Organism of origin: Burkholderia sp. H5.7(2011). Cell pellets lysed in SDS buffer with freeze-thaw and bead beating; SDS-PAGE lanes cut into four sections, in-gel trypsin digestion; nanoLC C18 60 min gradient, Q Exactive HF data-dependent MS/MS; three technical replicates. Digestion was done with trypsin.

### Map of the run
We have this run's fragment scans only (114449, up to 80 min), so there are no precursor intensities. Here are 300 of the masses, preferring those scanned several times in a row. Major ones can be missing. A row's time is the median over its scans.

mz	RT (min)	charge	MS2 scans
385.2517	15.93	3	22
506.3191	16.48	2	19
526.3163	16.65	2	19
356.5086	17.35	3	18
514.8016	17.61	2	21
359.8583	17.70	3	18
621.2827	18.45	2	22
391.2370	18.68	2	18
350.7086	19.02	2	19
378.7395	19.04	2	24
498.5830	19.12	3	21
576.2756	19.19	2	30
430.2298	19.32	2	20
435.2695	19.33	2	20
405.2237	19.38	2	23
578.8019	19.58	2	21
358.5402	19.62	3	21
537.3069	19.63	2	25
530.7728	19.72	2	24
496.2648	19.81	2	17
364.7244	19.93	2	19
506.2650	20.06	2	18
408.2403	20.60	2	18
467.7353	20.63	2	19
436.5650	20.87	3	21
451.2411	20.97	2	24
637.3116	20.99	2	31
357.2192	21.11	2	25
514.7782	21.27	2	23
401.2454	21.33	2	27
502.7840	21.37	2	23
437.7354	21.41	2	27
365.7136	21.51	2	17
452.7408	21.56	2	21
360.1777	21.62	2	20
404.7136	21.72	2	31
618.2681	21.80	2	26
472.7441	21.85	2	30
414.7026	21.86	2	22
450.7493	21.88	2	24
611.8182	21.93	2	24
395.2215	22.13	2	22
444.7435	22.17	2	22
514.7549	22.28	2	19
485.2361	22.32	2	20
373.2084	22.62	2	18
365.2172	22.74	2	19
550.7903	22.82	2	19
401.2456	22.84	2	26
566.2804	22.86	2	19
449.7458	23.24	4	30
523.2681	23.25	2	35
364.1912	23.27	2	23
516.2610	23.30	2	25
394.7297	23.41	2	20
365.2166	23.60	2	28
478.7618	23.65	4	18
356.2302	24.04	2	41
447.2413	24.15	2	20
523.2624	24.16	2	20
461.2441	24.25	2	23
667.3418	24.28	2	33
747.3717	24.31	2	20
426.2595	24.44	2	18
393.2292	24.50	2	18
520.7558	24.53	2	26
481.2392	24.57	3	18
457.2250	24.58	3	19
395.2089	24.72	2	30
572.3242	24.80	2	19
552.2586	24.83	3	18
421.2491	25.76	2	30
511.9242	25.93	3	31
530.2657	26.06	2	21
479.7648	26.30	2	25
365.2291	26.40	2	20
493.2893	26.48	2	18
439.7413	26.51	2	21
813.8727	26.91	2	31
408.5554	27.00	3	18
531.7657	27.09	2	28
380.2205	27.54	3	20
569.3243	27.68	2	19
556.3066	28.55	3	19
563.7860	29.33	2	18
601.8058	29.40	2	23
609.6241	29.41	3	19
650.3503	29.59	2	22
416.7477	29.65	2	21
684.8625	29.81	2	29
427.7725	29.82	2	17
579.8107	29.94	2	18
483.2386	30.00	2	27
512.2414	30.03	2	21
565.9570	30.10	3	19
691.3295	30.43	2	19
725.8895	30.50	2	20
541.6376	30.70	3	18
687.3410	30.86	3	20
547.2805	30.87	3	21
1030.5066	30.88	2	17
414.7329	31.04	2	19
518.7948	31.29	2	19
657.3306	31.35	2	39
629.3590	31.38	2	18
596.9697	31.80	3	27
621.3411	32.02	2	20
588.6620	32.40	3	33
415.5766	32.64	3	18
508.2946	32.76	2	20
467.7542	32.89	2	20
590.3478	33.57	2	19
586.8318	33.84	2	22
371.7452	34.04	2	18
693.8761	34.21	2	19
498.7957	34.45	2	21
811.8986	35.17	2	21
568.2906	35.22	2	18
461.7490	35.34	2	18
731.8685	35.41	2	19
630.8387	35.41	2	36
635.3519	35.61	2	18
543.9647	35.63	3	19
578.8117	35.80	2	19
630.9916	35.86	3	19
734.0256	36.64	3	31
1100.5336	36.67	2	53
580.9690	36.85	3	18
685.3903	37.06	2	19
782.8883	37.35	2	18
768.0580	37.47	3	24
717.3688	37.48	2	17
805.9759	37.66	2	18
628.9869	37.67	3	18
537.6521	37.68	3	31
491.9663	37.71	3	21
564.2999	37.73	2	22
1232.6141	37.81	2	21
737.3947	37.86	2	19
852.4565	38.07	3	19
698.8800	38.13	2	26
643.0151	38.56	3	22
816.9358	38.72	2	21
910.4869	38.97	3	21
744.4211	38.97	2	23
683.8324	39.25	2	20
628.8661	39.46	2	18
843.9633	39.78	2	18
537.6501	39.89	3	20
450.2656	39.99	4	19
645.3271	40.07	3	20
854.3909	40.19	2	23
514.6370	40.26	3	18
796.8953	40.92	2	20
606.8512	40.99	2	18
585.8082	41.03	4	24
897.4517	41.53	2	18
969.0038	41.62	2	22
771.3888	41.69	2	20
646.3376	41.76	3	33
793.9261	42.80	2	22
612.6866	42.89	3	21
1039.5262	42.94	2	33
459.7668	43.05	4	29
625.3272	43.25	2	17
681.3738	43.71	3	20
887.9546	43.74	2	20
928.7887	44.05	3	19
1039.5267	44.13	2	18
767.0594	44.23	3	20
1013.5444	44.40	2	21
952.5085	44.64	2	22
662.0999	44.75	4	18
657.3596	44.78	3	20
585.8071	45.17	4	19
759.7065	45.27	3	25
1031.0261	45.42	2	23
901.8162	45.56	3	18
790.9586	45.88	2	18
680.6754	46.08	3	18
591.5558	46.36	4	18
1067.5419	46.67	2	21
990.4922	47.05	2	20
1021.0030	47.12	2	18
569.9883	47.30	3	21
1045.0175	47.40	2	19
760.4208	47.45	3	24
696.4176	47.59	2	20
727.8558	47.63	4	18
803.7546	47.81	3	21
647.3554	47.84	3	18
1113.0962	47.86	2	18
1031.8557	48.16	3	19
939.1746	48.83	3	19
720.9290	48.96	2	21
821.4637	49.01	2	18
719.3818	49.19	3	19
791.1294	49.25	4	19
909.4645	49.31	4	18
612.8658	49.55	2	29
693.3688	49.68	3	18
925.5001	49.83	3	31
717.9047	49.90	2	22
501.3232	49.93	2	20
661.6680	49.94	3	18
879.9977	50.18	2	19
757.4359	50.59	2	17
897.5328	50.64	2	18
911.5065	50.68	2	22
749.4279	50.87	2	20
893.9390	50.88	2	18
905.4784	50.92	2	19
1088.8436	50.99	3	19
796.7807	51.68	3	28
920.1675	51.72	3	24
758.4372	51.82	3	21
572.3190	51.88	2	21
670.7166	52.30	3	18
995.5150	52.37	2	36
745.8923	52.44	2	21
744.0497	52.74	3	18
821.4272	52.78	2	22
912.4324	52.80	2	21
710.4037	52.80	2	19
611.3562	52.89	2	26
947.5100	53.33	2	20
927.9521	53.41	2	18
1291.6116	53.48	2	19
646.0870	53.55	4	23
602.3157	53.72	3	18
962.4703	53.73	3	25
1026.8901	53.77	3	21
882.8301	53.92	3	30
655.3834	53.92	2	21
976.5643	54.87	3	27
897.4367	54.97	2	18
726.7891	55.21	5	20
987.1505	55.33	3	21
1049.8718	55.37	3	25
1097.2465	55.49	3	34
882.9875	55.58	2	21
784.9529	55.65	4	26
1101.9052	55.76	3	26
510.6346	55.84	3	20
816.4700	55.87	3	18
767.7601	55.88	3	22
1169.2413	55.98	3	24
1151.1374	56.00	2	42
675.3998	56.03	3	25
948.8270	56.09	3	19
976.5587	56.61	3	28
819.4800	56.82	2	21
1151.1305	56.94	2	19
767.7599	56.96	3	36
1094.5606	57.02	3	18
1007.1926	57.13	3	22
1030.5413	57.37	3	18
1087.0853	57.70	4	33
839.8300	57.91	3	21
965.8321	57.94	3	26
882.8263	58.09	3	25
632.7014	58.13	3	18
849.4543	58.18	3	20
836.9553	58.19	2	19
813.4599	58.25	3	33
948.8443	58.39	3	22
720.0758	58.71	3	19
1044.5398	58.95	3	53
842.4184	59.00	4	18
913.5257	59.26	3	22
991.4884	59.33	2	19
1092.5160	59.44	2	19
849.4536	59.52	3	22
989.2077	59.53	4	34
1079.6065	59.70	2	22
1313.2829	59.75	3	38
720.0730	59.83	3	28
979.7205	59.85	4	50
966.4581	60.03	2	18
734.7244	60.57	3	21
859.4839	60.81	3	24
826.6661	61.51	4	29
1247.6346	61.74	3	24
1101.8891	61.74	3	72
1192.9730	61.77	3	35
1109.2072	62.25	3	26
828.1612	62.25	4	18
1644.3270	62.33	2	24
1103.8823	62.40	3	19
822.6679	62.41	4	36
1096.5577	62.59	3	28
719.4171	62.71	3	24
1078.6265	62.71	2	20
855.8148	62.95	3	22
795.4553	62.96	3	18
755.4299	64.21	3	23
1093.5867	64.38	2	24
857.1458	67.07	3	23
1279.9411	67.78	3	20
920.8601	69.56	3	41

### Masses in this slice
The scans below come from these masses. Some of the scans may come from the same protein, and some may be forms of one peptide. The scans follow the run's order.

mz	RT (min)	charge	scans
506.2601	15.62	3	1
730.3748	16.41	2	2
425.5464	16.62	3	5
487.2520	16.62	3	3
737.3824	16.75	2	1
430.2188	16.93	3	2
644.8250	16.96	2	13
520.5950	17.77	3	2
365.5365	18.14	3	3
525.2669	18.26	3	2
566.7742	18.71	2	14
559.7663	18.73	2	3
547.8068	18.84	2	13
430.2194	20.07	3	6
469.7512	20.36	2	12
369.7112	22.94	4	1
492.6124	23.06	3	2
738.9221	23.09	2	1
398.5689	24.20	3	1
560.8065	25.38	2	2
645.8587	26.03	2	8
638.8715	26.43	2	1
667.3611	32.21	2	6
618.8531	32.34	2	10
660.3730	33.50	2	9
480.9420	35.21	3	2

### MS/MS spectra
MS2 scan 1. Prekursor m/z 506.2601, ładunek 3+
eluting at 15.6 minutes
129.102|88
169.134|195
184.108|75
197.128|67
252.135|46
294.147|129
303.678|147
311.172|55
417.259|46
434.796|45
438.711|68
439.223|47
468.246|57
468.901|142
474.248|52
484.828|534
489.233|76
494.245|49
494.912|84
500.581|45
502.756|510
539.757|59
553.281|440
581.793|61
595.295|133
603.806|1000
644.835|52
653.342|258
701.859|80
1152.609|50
Match: NPVTTGC(+57.02)NQKNRK, secure, 99%
Protein: OmpA-like domain-containing protein (WK53_21615, A0AAW3NJX5, Burkholderia ubonensis)
Fragment matches:
- y1-H2O, 129.10
- PV-CO internal, 169.13
- a2, 184.11
- PV internal, 197.13
- b3-NH3, 294.15
- b3, 311.17
- y3, 417.26
- y12 3+, 468.25
- y7 2+, 474.25
- y8-NH3 2+, 494.25
- precursor-NH3 3+, 500.58
- y8 2+, 502.76
- y9 2+, 553.28
- y10-NH3 2+, 595.30
- y10 2+, 603.81
- y11-NH3 2+, 644.84
- y11 2+, 653.34
- y12 2+, 701.86

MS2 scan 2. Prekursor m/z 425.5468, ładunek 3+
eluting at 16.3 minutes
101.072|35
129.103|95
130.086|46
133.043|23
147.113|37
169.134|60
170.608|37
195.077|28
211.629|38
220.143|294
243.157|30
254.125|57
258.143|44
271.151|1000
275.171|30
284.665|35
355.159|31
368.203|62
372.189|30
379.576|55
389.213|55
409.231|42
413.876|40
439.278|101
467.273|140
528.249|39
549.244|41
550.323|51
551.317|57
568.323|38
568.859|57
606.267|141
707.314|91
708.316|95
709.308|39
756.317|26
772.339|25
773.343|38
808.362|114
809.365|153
Match: RNPVTTGC(+57.02)NQK, secure, 99%
Protein: OmpA-like domain-containing protein (WK53_21615, A0AAW3NJX5, Burkholderia ubonensis)
Fragment matches:
- imm. Q, 101.07
- y1-H2O, 129.10
- y1-NH3, 130.09
- imm. C(cam), 133.04
- y1, 147.11
- a2, 243.16
- b2-NH3, 254.13
- y2-NH3, 258.14
- b2, 271.15
- y2, 275.17
- b5 2+, 284.67
- b3, 368.20
- y3-NH3, 372.19
- y3, 389.21
- a4, 439.28
- b4, 467.27
- y4, 549.24
- b5, 568.32
- y5, 606.27
- y6, 707.31
- y7, 808.36

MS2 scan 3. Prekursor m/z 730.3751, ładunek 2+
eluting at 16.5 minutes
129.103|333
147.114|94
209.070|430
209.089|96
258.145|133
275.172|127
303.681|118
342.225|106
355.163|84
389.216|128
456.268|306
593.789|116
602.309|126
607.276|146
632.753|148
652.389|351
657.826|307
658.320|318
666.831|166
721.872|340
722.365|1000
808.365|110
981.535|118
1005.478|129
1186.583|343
Relative to scan 2, this peptide measures about 185.12 Da heavier. The peaks in common include that scan's y1, y2, y3 and y7. Shifted by that mass: that scan's b2 to 456.27 (b4 here), b4 to 652.39 (b6 here).
Match: GKRNPVTTGC(+57.02)NQK, secure, 99%
Protein: OmpA-like domain-containing protein (WK53_21615, A0AAW3NJX5, Burkholderia ubonensis)
Fragment matches:
- y1-H2O, 129.10
- y1, 147.11
- y2-NH3, 258.15
- y2, 275.17
- b3, 342.23
- y3, 389.22
- b4, 456.27
- b6, 652.39
- precursor-NH3 2+, 721.87
- y7, 808.37

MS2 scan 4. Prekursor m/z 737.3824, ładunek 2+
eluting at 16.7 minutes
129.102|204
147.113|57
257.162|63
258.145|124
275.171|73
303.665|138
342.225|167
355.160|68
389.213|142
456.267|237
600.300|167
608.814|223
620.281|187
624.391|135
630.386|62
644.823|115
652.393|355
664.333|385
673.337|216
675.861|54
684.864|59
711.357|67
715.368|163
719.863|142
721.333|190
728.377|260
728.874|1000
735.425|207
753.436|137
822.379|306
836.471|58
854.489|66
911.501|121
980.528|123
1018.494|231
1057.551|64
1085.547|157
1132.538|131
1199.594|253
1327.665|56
Relative to scan 3, this peptide measures about 14.01 Da heavier. The peaks in common include that scan's b3, b4, b6, y1, y2 and y3. Moved by the same mass: scan 3's y7 to 822.38.
Match: GKRNPVTTGC(+71.04)NQK, probable, 90%
Protein: OmpA-like domain-containing protein (WK53_21615, A0AAW3NJX5, Burkholderia ubonensis)
Fragment matches:
- y1-H2O, 129.10
- y1, 147.11
- y2-H2O, 257.16
- y2-NH3, 258.15
- y2, 275.17
- b3, 342.23
- y3, 389.21
- b4, 456.27
- b11 2+, 600.30
- y5, 620.28
- a6, 624.39
- y11 2+, 644.82
- b6, 652.39
- b12 2+, 664.33
- y6, 721.33
- precursor-H2O 2+, 728.38
- precursor-NH3 2+, 728.87
- b7-H2O, 735.43
- b7, 753.44
- y7, 822.38
- b8-H2O, 836.47
- b8, 854.49
- b9, 911.50
- y9, 1018.49
- a10, 1057.55
- b10, 1085.55
- y10, 1132.54
- b11, 1199.59
- b12, 1327.67

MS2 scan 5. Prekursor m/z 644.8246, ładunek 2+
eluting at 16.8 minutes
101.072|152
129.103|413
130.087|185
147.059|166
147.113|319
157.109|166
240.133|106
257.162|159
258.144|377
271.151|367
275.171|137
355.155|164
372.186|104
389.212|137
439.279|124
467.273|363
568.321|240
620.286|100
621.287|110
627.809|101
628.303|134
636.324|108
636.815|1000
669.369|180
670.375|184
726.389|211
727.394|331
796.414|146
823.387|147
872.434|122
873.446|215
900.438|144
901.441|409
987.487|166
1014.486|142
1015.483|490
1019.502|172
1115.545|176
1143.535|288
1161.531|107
Relative to scan 2, the neutral mass is about 14.02 Da heavier. The peaks in common include that scan's b2, b4, b5, y1, y2 and y3. Shifted by that mass: scan 2's y5 to 620.29.
Match: RNPVTTGC(+71.04)NQK, probable, 90%
Protein: OmpA-like domain-containing protein (WK53_21615, A0AAW3NJX5, Burkholderia ubonensis)
Fragment matches:
- imm. Q, 101.07
- y1-H2O, 129.10
- y1-NH3, 130.09
- y1, 147.11
- y2-H2O, 257.16
- y2-NH3, 258.14
- b2, 271.15
- y2, 275.17
- y3-NH3, 372.19
- y3, 389.21
- a4, 439.28
- b4, 467.27
- b5, 568.32
- y5, 620.29
- b6, 669.37
- b7, 726.39
- b8, 900.44
- b9, 1014.49

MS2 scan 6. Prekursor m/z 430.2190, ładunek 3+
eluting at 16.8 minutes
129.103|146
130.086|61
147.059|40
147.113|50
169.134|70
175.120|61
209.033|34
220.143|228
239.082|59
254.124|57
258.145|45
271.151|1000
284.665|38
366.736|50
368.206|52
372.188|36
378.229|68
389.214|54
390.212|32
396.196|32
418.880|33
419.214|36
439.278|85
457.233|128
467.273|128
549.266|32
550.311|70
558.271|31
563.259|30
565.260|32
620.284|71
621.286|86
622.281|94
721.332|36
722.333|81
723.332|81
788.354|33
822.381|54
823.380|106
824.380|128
The same neutral mass as scan 5, in a different charge state and at about the same time. Recurring here: scan 5's b2, b4, y1, y3 and y5.
Match: RNPVTTGC(+71.04)NQK, favoured, 75%
Protein: OmpA-like domain-containing protein (WK53_21615, A0AAW3NJX5, Burkholderia ubonensis), if the peptide is right
Fragment matches:
- y1-H2O, 129.10
- y1-NH3, 130.09
- y1, 147.11
- b2-NH3, 254.12
- y2-NH3, 258.15
- b2, 271.15
- b5 2+, 284.67
- b3, 368.21
- y3-NH3, 372.19
- y3, 389.21
- a4, 439.28
- b4, 467.27
- b5-H2O, 550.31
- y4, 563.26
- y5, 620.28
- y6, 721.33
- y7, 822.38

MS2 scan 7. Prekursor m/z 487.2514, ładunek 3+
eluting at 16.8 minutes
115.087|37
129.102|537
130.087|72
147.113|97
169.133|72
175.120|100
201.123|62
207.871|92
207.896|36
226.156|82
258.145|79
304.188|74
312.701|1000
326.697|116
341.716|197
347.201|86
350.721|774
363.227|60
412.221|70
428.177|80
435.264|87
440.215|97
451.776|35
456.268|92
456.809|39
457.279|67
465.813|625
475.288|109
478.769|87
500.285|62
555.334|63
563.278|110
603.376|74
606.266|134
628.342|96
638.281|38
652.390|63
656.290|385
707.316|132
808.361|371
Same neutral mass as scan 3, in a different charge state and at about the same time. Shared peaks include scan 3's b4, b6, y1 and y7.
Match: GKRNPVTTGC(+57.02)NQK, probable, 90%
Protein: OmpA-like domain-containing protein (WK53_21615, A0AAW3NJX5, Burkholderia ubonensis)
Fragment matches:
- y1-H2O, 129.10
- y1-NH3, 130.09
- y1, 147.11
- y2-NH3, 258.15
- b6 2+, 326.70
- b4, 456.27
- y5, 606.27
- b6, 652.39
- y6, 707.32
- y7, 808.36

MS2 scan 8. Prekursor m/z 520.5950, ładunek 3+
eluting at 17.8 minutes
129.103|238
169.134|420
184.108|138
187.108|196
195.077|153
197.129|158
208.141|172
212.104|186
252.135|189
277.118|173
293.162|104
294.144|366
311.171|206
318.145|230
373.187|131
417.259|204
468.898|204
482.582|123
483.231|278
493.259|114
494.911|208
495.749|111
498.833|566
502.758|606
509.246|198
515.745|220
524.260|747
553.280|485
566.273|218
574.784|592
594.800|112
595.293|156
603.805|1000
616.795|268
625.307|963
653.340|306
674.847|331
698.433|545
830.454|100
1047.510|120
Against scan 1, the neutral mass is about 43.00 Da heavier. The peaks in common include that scan's b3 and y3. Shifted by that mass, divided by the ion's charge: that scan's y7 2+ to 495.75, y8 2+ to 524.26, y9 2+ to 574.78, y10 2+ to 625.31, y11 2+ to 674.85.
Match: NPVTTGC(+57.02)NQK(+43.01)NRK, probable, 85%
Protein: OmpA-like domain-containing protein (WK53_21615, A0AAW3NJX5, Burkholderia ubonensis)
Fragment matches:
- y1-H2O, 129.10
- PV-CO internal, 169.13
- a2, 184.11
- b2-NH3, 195.08
- PV internal, 197.13
- b2, 212.10
- b3-H2O, 293.16
- b3-NH3, 294.14
- b3, 311.17
- y3, 417.26
- y12 3+, 482.58
- y7 2+, 495.75
- y8-NH3 2+, 515.75
- y8 2+, 524.26
- y9-NH3 2+, 566.27
- y9 2+, 574.78
- y10-NH3 2+, 616.80
- y10 2+, 625.31
- y11 2+, 674.85
- y6, 830.45
- y8, 1047.51

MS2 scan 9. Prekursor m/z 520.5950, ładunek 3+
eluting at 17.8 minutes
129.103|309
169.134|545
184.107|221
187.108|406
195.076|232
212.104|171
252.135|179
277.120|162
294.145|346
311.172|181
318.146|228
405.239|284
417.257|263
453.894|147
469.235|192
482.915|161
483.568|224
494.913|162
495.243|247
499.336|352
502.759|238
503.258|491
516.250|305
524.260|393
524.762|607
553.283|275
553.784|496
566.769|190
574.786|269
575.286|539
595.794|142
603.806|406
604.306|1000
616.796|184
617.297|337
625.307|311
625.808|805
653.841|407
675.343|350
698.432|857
Match: NPVTTGC(+57.02)NQK(+43.01)NRK, outside chance, 35%
Protein: OmpA-like domain-containing protein (WK53_21615, A0AAW3NJX5, Burkholderia ubonensis), if the peptide is right
Fragment matches:
- y1-H2O, 129.10
- a2, 184.11
- b2-NH3, 195.08
- b2, 212.10
- b3-NH3, 294.15
- b3, 311.17
- y3, 417.26
- y8 2+, 524.26
- y9 2+, 574.79
- y10-NH3 2+, 616.80
- y10 2+, 625.31

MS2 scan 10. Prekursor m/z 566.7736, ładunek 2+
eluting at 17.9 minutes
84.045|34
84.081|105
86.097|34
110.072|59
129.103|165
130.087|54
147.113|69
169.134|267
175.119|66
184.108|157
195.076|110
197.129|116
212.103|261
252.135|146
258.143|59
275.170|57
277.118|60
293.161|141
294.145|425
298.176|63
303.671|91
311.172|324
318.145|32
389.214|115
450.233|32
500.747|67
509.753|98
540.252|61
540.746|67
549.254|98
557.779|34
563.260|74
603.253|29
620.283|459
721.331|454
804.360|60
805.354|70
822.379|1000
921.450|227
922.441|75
Relative to scan 5, the neutral mass is about 156.10 Da lighter. The peaks in common include scan 5's y1, y2, y3 and y5. Moved by the same mass: scan 5's b4 to 311.17 (b3 here).
Match: NPVTTGC(+71.04)NQK, probable, 90%
Protein: OmpA-like domain-containing protein (WK53_21615, A0AAW3NJX5, Burkholderia ubonensis)
Fragment matches:
- imm. Q-NH3, 84.05
- imm. K-NH3, 84.08
- y1-H2O, 129.10
- y1-NH3, 130.09
- y1, 147.11
- PV-CO internal, 169.13
- a2, 184.11
- b2-NH3, 195.08
- PV internal, 197.13
- b2, 212.10
- y2-NH3, 258.14
- y2, 275.17
- b3-H2O, 293.16
- b3-NH3, 294.15
- PVT internal, 298.18
- b3, 311.17
- y3, 389.21
- y9-H2O 2+, 500.75
- y9 2+, 509.75
- y4, 563.26
- y5-NH3, 603.25
- y5, 620.28
- y6, 721.33
- y7-H2O, 804.36
- y7-NH3, 805.35
- y7, 822.38
- y8, 921.45

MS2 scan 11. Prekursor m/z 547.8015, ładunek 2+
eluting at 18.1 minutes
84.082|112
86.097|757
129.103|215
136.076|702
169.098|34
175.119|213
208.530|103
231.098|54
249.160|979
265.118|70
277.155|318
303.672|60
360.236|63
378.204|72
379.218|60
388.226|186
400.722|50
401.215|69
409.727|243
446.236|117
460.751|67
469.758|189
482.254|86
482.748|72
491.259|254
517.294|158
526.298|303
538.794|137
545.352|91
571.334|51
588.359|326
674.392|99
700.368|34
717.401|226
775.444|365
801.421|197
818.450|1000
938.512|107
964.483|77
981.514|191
Match: IYTEGK(+43.01)GKR, probable, 85%
Protein: OmpA-like domain-containing protein (WK53_21615, A0AAW3NJX5, Burkholderia ubonensis)
Fragment matches:
- imm. K-NH3, 84.08
- imm. L/I, 86.10
- imm. Y, 136.08
- y1, 175.12
- TE internal, 231.10
- a2, 249.16
- YT internal, 265.12
- b2, 277.16
- y3, 360.24
- b3, 378.20
- y7-H2O 2+, 400.72
- y7-NH3 2+, 401.22
- y7 2+, 409.73
- b8 2+, 460.75
- y8-H2O 2+, 482.25
- y8-NH3 2+, 482.75
- y8 2+, 491.26
- precursor-H2O 2+, 538.79
- y5-NH3, 571.33
- y5, 588.36
- y6, 717.40
- y7-NH3, 801.42
- y7, 818.45
- y8-NH3, 964.48
- y8, 981.51

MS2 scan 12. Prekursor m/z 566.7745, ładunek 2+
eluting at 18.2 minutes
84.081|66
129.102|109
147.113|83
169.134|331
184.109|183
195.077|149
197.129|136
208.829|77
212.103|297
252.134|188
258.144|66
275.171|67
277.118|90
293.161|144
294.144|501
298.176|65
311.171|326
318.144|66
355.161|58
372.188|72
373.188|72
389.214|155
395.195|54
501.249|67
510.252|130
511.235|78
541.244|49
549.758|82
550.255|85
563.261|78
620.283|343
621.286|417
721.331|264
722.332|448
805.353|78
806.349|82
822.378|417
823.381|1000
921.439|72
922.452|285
The same precursor as scan 10 and at about the same time. Recurring here: that scan's y1, y2, y3, y4, y5, y6, y7 and y8.
Match: NPVTTGC(+71.04)NQK, probable, 90%
Protein: OmpA-like domain-containing protein (WK53_21615, A0AAW3NJX5, Burkholderia ubonensis)
Fragment matches:
- imm. K-NH3, 84.08
- y1-H2O, 129.10
- y1, 147.11
- PV-CO internal, 169.13
- a2, 184.11
- b2-NH3, 195.08
- PV internal, 197.13
- b2, 212.10
- y2-NH3, 258.14
- y2, 275.17
- b3-H2O, 293.16
- b3-NH3, 294.14
- PVT internal, 298.18
- b3, 311.17
- y3-NH3, 372.19
- y3, 389.21
- b4-NH3, 395.20
- y4, 563.26
- y5, 620.28
- y6, 721.33
- y7-NH3, 805.35
- y7-NH3 isotope, 806.35
- y7, 822.38
- y8, 921.44

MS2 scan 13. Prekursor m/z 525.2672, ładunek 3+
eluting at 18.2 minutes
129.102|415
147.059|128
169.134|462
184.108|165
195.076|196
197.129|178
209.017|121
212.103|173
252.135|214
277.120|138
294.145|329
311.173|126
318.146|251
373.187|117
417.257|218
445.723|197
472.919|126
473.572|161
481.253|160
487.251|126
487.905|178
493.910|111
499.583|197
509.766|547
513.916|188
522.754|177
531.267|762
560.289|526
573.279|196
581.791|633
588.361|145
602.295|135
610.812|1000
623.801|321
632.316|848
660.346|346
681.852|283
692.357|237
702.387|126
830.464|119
Match: NPVTTGC(+57.02)NQK(+57.02)NRK, outside chance, 35%
Protein: OmpA-like domain-containing protein (WK53_21615, A0AAW3NJX5, Burkholderia ubonensis), if the peptide is right
Fragment matches:
- y1-H2O, 129.10
- a2, 184.11
- b2-NH3, 195.08
- b2, 212.10
- b3-NH3, 294.15
- b3, 311.17
- y3, 417.26
- y12 3+, 487.25
- y8-NH3 2+, 522.75
- y8 2+, 531.27
- y9-NH3 2+, 573.28
- y9 2+, 581.79
- y10-NH3 2+, 623.80
- y10 2+, 632.32
- y11 2+, 681.85

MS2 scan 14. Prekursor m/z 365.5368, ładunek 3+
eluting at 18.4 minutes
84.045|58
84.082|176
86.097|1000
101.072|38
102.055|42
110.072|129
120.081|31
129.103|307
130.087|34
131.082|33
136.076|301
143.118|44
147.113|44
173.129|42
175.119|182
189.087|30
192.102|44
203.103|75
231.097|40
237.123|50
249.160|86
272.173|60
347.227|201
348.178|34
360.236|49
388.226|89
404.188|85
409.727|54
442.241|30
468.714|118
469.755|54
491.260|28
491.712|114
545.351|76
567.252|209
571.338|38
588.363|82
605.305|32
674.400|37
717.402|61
Same neutral mass as scan 11, in a different charge state and at about the same time. The peaks in common include that scan's y1, y3, y5, y6, y7 2+ and y8 2+.
Match: IYTEGK(+43.01)GKR, uncertain, 55%; or (+43.01)-IYTEGKGKR, outside chance, 15%
The peaks do not settle the modification site.
Protein: OmpA-like domain-containing protein (WK53_21615, A0AAW3NJX5, Burkholderia ubonensis), if the peptide is right
Fragment matches (first sequence):
- imm. E-H2O, 84.05
- imm. K-NH3, 84.08
- imm. L/I, 86.10
- imm. E, 102.06
- imm. Y, 136.08
- y1, 175.12
- TE-CO internal, 203.10
- TE internal, 231.10
- a2, 249.16
- y3, 360.24
- y7 2+, 409.73
- y8 2+, 491.26
- y5-NH3, 571.34
- y5, 588.36
- y6, 717.40

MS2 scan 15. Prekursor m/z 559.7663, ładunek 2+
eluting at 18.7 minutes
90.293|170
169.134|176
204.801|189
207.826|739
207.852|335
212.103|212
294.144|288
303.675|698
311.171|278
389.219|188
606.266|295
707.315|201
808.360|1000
Relative to scan 10, this peptide measures about 14.01 Da lighter. The peaks in common include that scan's b2, b3 and y3. Moved by the same mass: scan 10's y5 to 606.27, y6 to 707.32, y7 to 808.36.
Match: NPVTTGC(+57.02)NQK, secure, 99%
Protein: OmpA-like domain-containing protein (WK53_21615, A0AAW3NJX5, Burkholderia ubonensis)
Fragment matches:
- b2, 212.10
- b3-NH3, 294.14
- b3, 311.17
- y3, 389.22
- y5, 606.27
- y6, 707.32
- y7, 808.36

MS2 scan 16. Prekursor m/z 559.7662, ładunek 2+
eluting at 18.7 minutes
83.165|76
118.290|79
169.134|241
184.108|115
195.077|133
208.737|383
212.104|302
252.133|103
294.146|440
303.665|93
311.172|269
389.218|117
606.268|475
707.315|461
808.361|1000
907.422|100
The same precursor as scan 15 and at about the same time. The peaks in common include scan 15's b2, b3, y3, y5, y6 and y7.
Match: NPVTTGC(+57.02)NQK, secure, 99%
Protein: OmpA-like domain-containing protein (WK53_21615, A0AAW3NJX5, Burkholderia ubonensis)
Fragment matches:
- a2, 184.11
- b2-NH3, 195.08
- b2, 212.10
- b3-NH3, 294.15
- b3, 311.17
- y3, 389.22
- y5, 606.27
- y6, 707.32
- y7, 808.36
- y8, 907.42

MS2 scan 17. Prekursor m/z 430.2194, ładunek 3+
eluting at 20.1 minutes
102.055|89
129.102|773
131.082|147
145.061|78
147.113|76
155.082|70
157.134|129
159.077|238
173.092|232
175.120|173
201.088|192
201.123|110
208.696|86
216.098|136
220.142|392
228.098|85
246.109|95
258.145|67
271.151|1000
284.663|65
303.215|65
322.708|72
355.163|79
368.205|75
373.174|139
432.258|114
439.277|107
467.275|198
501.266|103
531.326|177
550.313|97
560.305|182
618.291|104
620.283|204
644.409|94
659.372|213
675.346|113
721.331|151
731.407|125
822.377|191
Same neutral mass as scan 5, in a different charge state, but 3 min later. Shared peaks include scan 5's b2, b4, y1 and y5.
Match: RNPVTTGC(+71.04)NQK, favoured, 70%
Protein: OmpA-like domain-containing protein (WK53_21615, A0AAW3NJX5, Burkholderia ubonensis), if the peptide is right
Fragment matches:
- y1-H2O, 129.10
- y1, 147.11
- y2-NH3, 258.15
- b2, 271.15
- b5 2+, 284.66
- b3, 368.21
- a4, 439.28
- b4, 467.28
- b5-H2O, 550.31
- y5, 620.28
- y6, 721.33
- y7, 822.38

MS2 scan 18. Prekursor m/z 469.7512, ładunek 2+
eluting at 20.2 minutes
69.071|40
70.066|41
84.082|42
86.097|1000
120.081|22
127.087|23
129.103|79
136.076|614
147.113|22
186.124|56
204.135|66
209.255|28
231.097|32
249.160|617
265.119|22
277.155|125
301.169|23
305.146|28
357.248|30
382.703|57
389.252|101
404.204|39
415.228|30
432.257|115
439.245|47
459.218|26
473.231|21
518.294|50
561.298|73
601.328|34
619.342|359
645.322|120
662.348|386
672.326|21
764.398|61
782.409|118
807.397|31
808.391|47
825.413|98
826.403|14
Compared with scan 11, this peptide measures about 156.10 Da lighter. The peaks in common include that scan's b2. Moved by the same mass: scan 11's y3 to 204.14 (y2 here), y5 to 432.26 (y4 here), y6 to 561.30 (y5 here), y7 to 662.35 (y6 here), y8 to 825.41 (y7 here).
Match: IYTEGK(+43.01)GK, probable, 90%
Protein: OmpA-like domain-containing protein (WK53_21615, A0AAW3NJX5, Burkholderia ubonensis)
Fragment matches:
- imm. K-NH3, 84.08
- imm. L/I, 86.10
- y1-H2O, 129.10
- imm. Y, 136.08
- y1, 147.11
- y2-H2O, 186.12
- y2, 204.14
- TE internal, 231.10
- a2, 249.16
- YT internal, 265.12
- b2, 277.16
- y7-H2O 2+, 404.20
- y4-NH3, 415.23
- y4, 432.26
- TEGK(+43.01) internal, 459.22
- y5, 561.30
- y6-NH3, 645.32
- y6, 662.35
- y7-H2O, 807.40
- y7-NH3, 808.39
- y7, 825.41

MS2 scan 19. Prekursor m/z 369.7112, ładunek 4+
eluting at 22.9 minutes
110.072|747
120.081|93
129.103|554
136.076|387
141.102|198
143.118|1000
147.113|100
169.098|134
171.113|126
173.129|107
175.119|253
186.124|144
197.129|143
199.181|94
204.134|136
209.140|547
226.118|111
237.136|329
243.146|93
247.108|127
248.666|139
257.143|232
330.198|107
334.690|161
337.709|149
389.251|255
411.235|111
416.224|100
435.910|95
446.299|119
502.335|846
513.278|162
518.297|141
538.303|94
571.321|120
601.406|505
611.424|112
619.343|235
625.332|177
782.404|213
Match: GIPANKIYTEGKGK, secure, 99%
Protein: OmpA-like domain-containing protein (WK53_21615, A0AAW3NJX5, Burkholderia ubonensis)
Fragment matches:
- y1-H2O, 129.10
- imm. Y, 136.08
- a2, 143.12
- y1, 147.11
- b2, 171.11
- y2-H2O, 186.12
- y2, 204.13
- GKG internal, 243.15
- y4, 389.25
- PANK internal, 411.24
- y12 3+, 435.91
- y5, 518.30
- y6, 619.34
- y7, 782.40

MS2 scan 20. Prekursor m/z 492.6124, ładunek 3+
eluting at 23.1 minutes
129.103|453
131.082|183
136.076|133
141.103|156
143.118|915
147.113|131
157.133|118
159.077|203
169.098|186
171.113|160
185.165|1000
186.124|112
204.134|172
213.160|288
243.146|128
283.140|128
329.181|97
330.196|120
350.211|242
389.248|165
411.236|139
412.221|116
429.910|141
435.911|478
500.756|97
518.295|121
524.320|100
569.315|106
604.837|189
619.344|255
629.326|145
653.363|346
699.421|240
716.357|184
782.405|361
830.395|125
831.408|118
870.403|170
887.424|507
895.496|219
The same neutral mass as scan 19, in a different charge state and at about the same time. Recurring here: that scan's b2, y1, y2, y4, y5, y6, y7 and y12 3+.
Match: GIPANKIYTEGKGK, secure, 99%
Protein: OmpA-like domain-containing protein (WK53_21615, A0AAW3NJX5, Burkholderia ubonensis)
Fragment matches:
- y1-H2O, 129.10
- imm. Y, 136.08
- a2, 143.12
- y1, 147.11
- b2, 171.11
- y2-H2O, 186.12
- y2, 204.13
- GKG internal, 243.15
- PAN internal, 283.14
- y4, 389.25
- PANK internal, 411.24
- y12 3+, 435.91
- y5, 518.30
- PANKI internal, 524.32
- y10 2+, 569.32
- y11 2+, 604.84
- y6, 619.34
- y12 2+, 653.36
- y7, 782.41
- y8, 895.50

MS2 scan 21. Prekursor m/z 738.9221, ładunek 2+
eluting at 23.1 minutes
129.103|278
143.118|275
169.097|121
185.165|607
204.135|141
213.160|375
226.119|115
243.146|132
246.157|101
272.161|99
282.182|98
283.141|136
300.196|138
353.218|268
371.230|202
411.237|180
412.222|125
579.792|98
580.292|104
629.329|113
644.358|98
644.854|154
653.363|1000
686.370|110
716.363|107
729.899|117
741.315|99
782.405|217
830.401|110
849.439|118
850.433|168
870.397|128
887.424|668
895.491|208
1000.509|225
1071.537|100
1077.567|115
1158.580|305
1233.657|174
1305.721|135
Match: GIPANKIYTEGKGK isolated at M+1, favoured, 80%
Protein: OmpA-like domain-containing protein (WK53_21615, A0AAW3NJX5, Burkholderia ubonensis), if the peptide is right
Fragment matches:
- y1-H2O, 129.10
- a2, 143.12
- y2, 204.14
- GKG internal, 243.15
- IPA internal, 282.18
- PAN internal, 283.14
- PANK internal, 411.24
- y12-H2O 2+, 644.36
- y12-NH3 2+, 644.85
- y12 2+, 653.36
- precursor-NH3 2+, 729.90
- y7, 782.41
- y8, 895.49
- y12, 1305.72

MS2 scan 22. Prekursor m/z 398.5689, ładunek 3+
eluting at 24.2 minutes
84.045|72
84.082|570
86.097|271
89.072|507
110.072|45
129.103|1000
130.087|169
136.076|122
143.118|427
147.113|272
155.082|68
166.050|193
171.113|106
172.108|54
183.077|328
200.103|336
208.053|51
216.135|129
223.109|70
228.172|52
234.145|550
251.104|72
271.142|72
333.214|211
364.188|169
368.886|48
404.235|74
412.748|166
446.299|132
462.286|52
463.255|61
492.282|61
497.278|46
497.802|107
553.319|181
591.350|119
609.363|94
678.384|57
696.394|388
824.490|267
Match: AQAVKSYLVSK, secure, 99%
Protein: OmpA-like domain-containing protein (WK53_21615, A0AAW3NJX5, Burkholderia ubonensis)
Fragment matches:
- imm. Q-NH3, 84.05
- imm. K-NH3, 84.08
- imm. L/I, 86.10
- y1-H2O, 129.10
- y1-NH3, 130.09
- imm. Y, 136.08
- AV-CO internal, 143.12
- y1, 147.11
- AV internal, 171.11
- a2, 172.11
- b2-NH3, 183.08
- b2, 200.10
- y2-H2O, 216.14
- SY-CO internal, 223.11
- VK internal, 228.17
- y2, 234.15
- SY internal, 251.10
- b3, 271.14
- y3, 333.21
- SYL internal, 364.19
- y7-NH3 2+, 404.24
- y7 2+, 412.75
- y4, 446.30
- y8 2+, 462.29
- SYLV internal, 463.26
- KSYL internal, 492.28
- y9 2+, 497.80
- y10-NH3 2+, 553.32
- y5-H2O, 591.35
- y5, 609.36
- y6-H2O, 678.38
- y6, 696.39
- y7, 824.49

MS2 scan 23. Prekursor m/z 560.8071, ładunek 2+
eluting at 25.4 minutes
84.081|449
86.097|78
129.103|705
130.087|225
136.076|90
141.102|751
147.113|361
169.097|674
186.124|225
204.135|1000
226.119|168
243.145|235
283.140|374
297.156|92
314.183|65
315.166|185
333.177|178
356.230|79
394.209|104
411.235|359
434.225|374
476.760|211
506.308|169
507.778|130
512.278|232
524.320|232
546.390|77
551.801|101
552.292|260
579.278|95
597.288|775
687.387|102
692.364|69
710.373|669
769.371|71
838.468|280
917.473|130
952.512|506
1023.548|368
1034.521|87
Match: PANKIYTEGK, secure, 99%
Protein: OmpA-like domain-containing protein (WK53_21615, A0AAW3NJX5, Burkholderia ubonensis)
Fragment matches:
- imm. K-NH3, 84.08
- imm. L/I, 86.10
- y1-H2O, 129.10
- y1-NH3, 130.09
- imm. Y, 136.08
- a2, 141.10
- y1, 147.11
- b2, 169.10
- y2-H2O, 186.12
- y2, 204.14
- NK internal, 243.15
- b3, 283.14
- ANK internal, 314.18
- y3-H2O, 315.17
- y3, 333.18
- NKI internal, 356.23
- b4-NH3, 394.21
- b4, 411.24
- y4, 434.23
- y8 2+, 476.76
- b5-H2O, 506.31
- y9 2+, 512.28
- b5, 524.32
- precursor-H2O 2+, 551.80
- precursor-NH3 2+, 552.29
- y5-H2O, 579.28
- y5, 597.29
- b6, 687.39
- y6-H2O, 692.36
- y6, 710.37
- y7, 838.47
- b8, 917.47
- y8, 952.51
- y9, 1023.55

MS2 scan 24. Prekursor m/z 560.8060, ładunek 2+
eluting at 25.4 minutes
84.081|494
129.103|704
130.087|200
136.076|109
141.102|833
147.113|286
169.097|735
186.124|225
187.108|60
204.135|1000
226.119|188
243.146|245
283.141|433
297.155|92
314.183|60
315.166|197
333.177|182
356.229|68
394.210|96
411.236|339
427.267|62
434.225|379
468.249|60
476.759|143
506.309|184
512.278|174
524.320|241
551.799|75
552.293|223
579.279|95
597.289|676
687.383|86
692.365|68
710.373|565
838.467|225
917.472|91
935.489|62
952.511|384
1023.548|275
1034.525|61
Same precursor as scan 23 and at about the same time. Recurring here: that scan's y4, y5, y6, y7, y8, y8 2+, y9 and y9 2+.
Match: PANKIYTEGK, secure, 99%
Protein: OmpA-like domain-containing protein (WK53_21615, A0AAW3NJX5, Burkholderia ubonensis)
Fragment matches:
- imm. K-NH3, 84.08
- y1-H2O, 129.10
- y1-NH3, 130.09
- imm. Y, 136.08
- a2, 141.10
- y1, 147.11
- b2, 169.10
- y2-H2O, 186.12
- y2-NH3, 187.11
- y2, 204.14
- NK internal, 243.15
- b3, 283.14
- ANK internal, 314.18
- y3-H2O, 315.17
- y3, 333.18
- NKI internal, 356.23
- b4-NH3, 394.21
- b4, 411.24
- ANKI internal, 427.27
- y4, 434.23
- y8-NH3 2+, 468.25
- y8 2+, 476.76
- b5-H2O, 506.31
- y9 2+, 512.28
- b5, 524.32
- precursor-H2O 2+, 551.80
- precursor-NH3 2+, 552.29
- y5-H2O, 579.28
- y5, 597.29
- b6, 687.38
- y6-H2O, 692.37
- y6, 710.37
- y7, 838.47
- b8, 917.47
- y8-NH3, 935.49
- y8, 952.51
- y9, 1023.55

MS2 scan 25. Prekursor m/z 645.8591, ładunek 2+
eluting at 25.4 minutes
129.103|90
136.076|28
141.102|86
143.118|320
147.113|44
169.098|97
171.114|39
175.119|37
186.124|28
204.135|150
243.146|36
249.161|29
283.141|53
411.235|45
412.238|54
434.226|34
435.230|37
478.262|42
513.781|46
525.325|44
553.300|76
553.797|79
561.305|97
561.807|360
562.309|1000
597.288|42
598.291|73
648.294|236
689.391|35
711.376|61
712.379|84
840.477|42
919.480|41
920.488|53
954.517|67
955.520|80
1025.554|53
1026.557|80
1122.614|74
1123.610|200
Against scan 23, this peptide measures about 170.10 Da heavier. Recurring here: that scan's y1, y2, y4 and y5.
Match: GIPANKIYTEGK, probable, 90%
Protein: OmpA-like domain-containing protein (WK53_21615, A0AAW3NJX5, Burkholderia ubonensis)
Fragment matches:
- y1-H2O, 129.10
- imm. Y, 136.08
- a2, 143.12
- y1, 147.11
- b2, 171.11
- y2-H2O, 186.12
- y2, 204.14
- y4, 434.23
- y5, 597.29

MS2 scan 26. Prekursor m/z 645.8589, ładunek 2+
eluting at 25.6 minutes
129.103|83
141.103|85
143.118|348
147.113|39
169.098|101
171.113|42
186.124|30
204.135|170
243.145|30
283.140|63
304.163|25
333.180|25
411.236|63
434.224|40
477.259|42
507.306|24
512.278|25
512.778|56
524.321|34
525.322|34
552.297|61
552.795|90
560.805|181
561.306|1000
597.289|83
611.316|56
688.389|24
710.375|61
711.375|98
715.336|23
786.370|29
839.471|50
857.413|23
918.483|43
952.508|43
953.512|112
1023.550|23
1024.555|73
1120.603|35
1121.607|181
The same precursor as scan 25 and at about the same time. The peaks in common include scan 25's b2, y1, y2, y4 and y5.
Match: GIPANKIYTEGK, secure, 99%
Protein: OmpA-like domain-containing protein (WK53_21615, A0AAW3NJX5, Burkholderia ubonensis)
Fragment matches:
- y1-H2O, 129.10
- a2, 143.12
- y1, 147.11
- b2, 171.11
- y2-H2O, 186.12
- y2, 204.14
- PAN internal, 283.14
- y3, 333.18
- PANK internal, 411.24
- y4, 434.22
- y9 2+, 512.28
- PANKI internal, 524.32
- y10-NH3 2+, 552.30
- y10 2+, 560.81
- y5, 597.29
- y6, 710.38
- y8, 952.51
- y9, 1023.55
- y10, 1120.60

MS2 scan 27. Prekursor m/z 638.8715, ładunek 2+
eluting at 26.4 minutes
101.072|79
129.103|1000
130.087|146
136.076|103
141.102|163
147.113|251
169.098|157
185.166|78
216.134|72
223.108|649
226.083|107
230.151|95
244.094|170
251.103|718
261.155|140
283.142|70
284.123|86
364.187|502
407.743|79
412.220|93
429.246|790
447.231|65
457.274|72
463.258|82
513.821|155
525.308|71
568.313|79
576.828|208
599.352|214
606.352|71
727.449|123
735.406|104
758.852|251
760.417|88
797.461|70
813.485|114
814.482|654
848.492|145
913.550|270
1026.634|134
Match: SYLVSKGIPANK, secure, 99%
Protein: OmpA-like domain-containing protein (WK53_21615, A0AAW3NJX5, Burkholderia ubonensis)
Fragment matches:
- y1-H2O, 129.10
- y1-NH3, 130.09
- imm. Y, 136.08
- PA-CO internal, 141.10
- y1, 147.11
- PA internal, 169.10
- SK internal, 216.13
- a2, 223.11
- b2, 251.10
- y2, 261.16
- PAN internal, 283.14
- b3, 364.19
- y8 2+, 407.74
- y4-NH3, 412.22
- y4, 429.25
- y9 2+, 457.27
- b4, 463.26
- y10 2+, 513.82
- y5-NH3, 525.31
- y6, 599.35
- y7, 727.45
- b7, 735.41
- y8-NH3, 797.46
- y8, 814.48
- b8, 848.49
- y9, 913.55
- y10, 1026.63

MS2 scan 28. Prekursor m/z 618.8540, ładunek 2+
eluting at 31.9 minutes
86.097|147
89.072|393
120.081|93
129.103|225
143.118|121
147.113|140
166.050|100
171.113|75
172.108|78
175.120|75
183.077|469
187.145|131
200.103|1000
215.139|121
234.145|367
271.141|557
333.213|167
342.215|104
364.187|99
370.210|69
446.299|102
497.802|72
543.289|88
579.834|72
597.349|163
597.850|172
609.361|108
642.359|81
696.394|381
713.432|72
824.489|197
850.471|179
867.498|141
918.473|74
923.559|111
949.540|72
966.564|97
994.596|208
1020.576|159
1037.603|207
Relative to scan 22, the neutral mass is about 43.01 Da heavier. Recurring here: scan 22's b2, b3, y1, y2, y3, y4, y5 and y6. Moved by the same mass: that scan's y7 to 867.50.
Match: AQAVK(+43.01)SYLVSK, probable, 90%
Protein: OmpA-like domain-containing protein (WK53_21615, A0AAW3NJX5, Burkholderia ubonensis)
Fragment matches:
- imm. L/I, 86.10
- y1-H2O, 129.10
- AV-CO internal, 143.12
- y1, 147.11
- AV internal, 171.11
- a2, 172.11
- b2-NH3, 183.08
- b2, 200.10
- y2, 234.15
- b3, 271.14
- y3, 333.21
- a4, 342.22
- SYL internal, 364.19
- b4, 370.21
- y4, 446.30
- y5, 609.36
- y6, 696.39
- y7-NH3, 850.47
- y7, 867.50
- y8-NH3, 949.54
- y8, 966.56
- y9-NH3, 1020.58
- y9, 1037.60

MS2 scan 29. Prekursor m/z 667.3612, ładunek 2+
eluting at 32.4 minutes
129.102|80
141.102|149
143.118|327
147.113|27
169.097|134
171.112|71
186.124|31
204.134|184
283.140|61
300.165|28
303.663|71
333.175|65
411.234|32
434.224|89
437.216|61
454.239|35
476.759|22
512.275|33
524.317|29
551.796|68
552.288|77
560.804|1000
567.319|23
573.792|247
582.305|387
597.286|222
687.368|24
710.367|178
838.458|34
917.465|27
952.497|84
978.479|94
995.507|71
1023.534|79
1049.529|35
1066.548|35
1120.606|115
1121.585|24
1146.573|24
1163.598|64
Match: no peptide assigned

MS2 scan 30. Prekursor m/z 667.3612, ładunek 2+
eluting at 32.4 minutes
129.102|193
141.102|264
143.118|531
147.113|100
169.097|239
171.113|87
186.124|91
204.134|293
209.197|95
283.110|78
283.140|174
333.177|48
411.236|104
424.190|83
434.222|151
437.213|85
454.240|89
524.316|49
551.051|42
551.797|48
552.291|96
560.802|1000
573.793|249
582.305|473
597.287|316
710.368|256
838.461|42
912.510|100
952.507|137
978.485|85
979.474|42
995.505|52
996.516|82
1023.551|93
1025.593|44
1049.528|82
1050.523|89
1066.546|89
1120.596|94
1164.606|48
Match: (+43.01)-GIPANKIYTEGK, uncertain, 45%; or GIPANK(+43.01)IYTEGK, uncertain, 40%
The peaks do not settle the modification site.
Protein: OmpA-like domain-containing protein (WK53_21615, A0AAW3NJX5, Burkholderia ubonensis)
Fragment matches (first sequence):
- y1-H2O, 129.10
- PA-CO internal, 141.10
- y1, 147.11
- PA internal, 169.10
- a2, 186.12
- y2, 204.13
- PAN internal, 283.14
- y3, 333.18
- PANK internal, 411.24
- y4, 434.22
- PANKI internal, 524.32
- y10-H2O 2+, 551.80
- y10-NH3 2+, 552.29
- y10 2+, 560.80
- y5, 597.29
- y6, 710.37
- y7, 838.46
- y8, 952.51
- y9, 1023.55
- y10, 1120.60

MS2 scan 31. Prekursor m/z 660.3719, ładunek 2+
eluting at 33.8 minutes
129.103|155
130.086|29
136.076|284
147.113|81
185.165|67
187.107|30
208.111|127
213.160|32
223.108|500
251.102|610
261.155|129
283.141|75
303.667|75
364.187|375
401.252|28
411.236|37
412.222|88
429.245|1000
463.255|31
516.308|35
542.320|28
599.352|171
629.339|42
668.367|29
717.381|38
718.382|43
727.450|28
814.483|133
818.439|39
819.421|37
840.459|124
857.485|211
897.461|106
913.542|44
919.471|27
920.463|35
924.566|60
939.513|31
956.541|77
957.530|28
Compared with scan 27, this peptide measures about 43.00 Da heavier. The peaks in common include scan 27's b2, b3, b4, y1, y2, y4 and y6. Moved by the same mass: that scan's y8 to 857.49, y9 to 956.54.
Match: SYLVSK(+43.01)GIPANK, probable, 90%
Protein: OmpA-like domain-containing protein (WK53_21615, A0AAW3NJX5, Burkholderia ubonensis)
Fragment matches:
- y1-H2O, 129.10
- y1-NH3, 130.09
- imm. Y, 136.08
- y1, 147.11
- LV-CO internal, 185.17
- VS internal, 187.11
- LV internal, 213.16
- a2, 223.11
- b2, 251.10
- y2, 261.16
- PAN internal, 283.14
- b3, 364.19
- y4-H2O, 411.24
- y4-NH3, 412.22
- y4, 429.25
- b4, 463.26
- y6, 599.35
- y8-NH3, 840.46
- y8, 857.49
- y9-NH3, 939.51
- y9, 956.54

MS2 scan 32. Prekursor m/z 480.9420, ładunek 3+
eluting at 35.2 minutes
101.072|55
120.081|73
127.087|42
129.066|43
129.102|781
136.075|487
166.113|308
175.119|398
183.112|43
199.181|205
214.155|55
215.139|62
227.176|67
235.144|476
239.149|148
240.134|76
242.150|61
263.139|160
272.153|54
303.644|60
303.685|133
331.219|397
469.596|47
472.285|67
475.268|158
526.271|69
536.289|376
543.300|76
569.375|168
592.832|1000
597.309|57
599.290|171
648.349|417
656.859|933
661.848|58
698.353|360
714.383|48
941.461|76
Match: KQLIAC(+57.02)LAPDRR, secure, 99%
Protein: OmpA-like domain-containing protein (WK53_21615, A0AAW3NJX5, Burkholderia ubonensis)
Fragment matches:
- imm. Q, 101.07
- b2-H2O 2+, 120.08
- y2 2+, 166.11
- y1, 175.12
- LI-CO internal, 199.18
- QL-CO internal, 214.16
- LI internal, 227.18
- b2-H2O, 239.15
- b2-NH3, 240.13
- QL internal, 242.15
- y4 2+, 272.15
- y2, 331.22
- precursor-NH3 3+, 475.27
- y4-NH3, 526.27
- y9 2+, 536.29
- y4, 543.30
- y10 2+, 592.83
- y5-NH3, 597.31
- y11-NH3 2+, 648.35
- y11 2+, 656.86
- y8-NH3, 941.46

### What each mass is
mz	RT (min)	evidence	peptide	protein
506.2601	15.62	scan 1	NPVTTGC(+57.02)NQKNRK	OmpA-like domain-containing protein (A0AAW3NJX5)
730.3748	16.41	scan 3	GKRNPVTTGC(+57.02)NQK	OmpA-like domain-containing protein (A0AAW3NJX5)
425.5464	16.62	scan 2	RNPVTTGC(+57.02)NQK	OmpA-like domain-containing protein (A0AAW3NJX5)
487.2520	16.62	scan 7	GKRNPVTTGC(+57.02)NQK	OmpA-like domain-containing protein (A0AAW3NJX5)
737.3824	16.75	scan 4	GKRNPVTTGC(+71.04)NQK	OmpA-like domain-containing protein (A0AAW3NJX5)
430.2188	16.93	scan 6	RNPVTTGC(+71.04)NQK (uncertain)	OmpA-like domain-containing protein (A0AAW3NJX5), if the peptide is right
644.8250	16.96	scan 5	RNPVTTGC(+71.04)NQK	OmpA-like domain-containing protein (A0AAW3NJX5)
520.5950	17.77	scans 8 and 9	NPVTTGC(+57.02)NQK(+43.01)NRK	OmpA-like domain-containing protein (A0AAW3NJX5)
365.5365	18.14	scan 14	IYTEGK(+43.01)GKR (uncertain)	OmpA-like domain-containing protein (A0AAW3NJX5), if the peptide is right
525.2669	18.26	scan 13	NPVTTGC(+57.02)NQK(+57.02)NRK (only a guess)	OmpA-like domain-containing protein (A0AAW3NJX5), if the peptide is right
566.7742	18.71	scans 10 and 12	NPVTTGC(+71.04)NQK	OmpA-like domain-containing protein (A0AAW3NJX5)
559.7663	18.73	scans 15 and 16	NPVTTGC(+57.02)NQK	OmpA-like domain-containing protein (A0AAW3NJX5)
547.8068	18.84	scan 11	IYTEGK(+43.01)GKR	OmpA-like domain-containing protein (A0AAW3NJX5)
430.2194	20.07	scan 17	RNPVTTGC(+71.04)NQK (uncertain)	OmpA-like domain-containing protein (A0AAW3NJX5), if the peptide is right
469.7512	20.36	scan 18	IYTEGK(+43.01)GK	OmpA-like domain-containing protein (A0AAW3NJX5)
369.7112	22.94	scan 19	GIPANKIYTEGKGK	OmpA-like domain-containing protein (A0AAW3NJX5)
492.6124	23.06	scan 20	GIPANKIYTEGKGK	OmpA-like domain-containing protein (A0AAW3NJX5)
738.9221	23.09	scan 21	GIPANKIYTEGKGK isolated at M+1 (uncertain)	OmpA-like domain-containing protein (A0AAW3NJX5), if the peptide is right
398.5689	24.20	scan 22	AQAVKSYLVSK	OmpA-like domain-containing protein (A0AAW3NJX5)
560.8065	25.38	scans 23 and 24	PANKIYTEGK	OmpA-like domain-containing protein (A0AAW3NJX5)
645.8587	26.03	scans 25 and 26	GIPANKIYTEGK	OmpA-like domain-containing protein (A0AAW3NJX5)
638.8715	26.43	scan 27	SYLVSKGIPANK	OmpA-like domain-containing protein (A0AAW3NJX5)
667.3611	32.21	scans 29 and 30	(+43.01)-GIPANKIYTEGK (site uncertain)	OmpA-like domain-containing protein (A0AAW3NJX5)
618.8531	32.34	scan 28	AQAVK(+43.01)SYLVSK	OmpA-like domain-containing protein (A0AAW3NJX5)
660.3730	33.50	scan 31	SYLVSK(+43.01)GIPANK	OmpA-like domain-containing protein (A0AAW3NJX5)
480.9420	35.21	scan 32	KQLIAC(+57.02)LAPDRR	OmpA-like domain-containing protein (A0AAW3NJX5)

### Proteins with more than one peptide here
- Scans 1, 2, 3, 4, 5, 7, 8, 10, 11, 12, 15, 16, 18, 19, 20, 22, 23, 24, 25, 26, 27, 28, 30, 31 and 32: 12 peptides of OmpA-like domain-containing protein (WK53_21615, A0AAW3NJX5, Burkholderia ubonensis). These scans cover residues 155-204 of its 223 residues. Scans 6, 9, 13, 14, 17 and 21 may belong here too.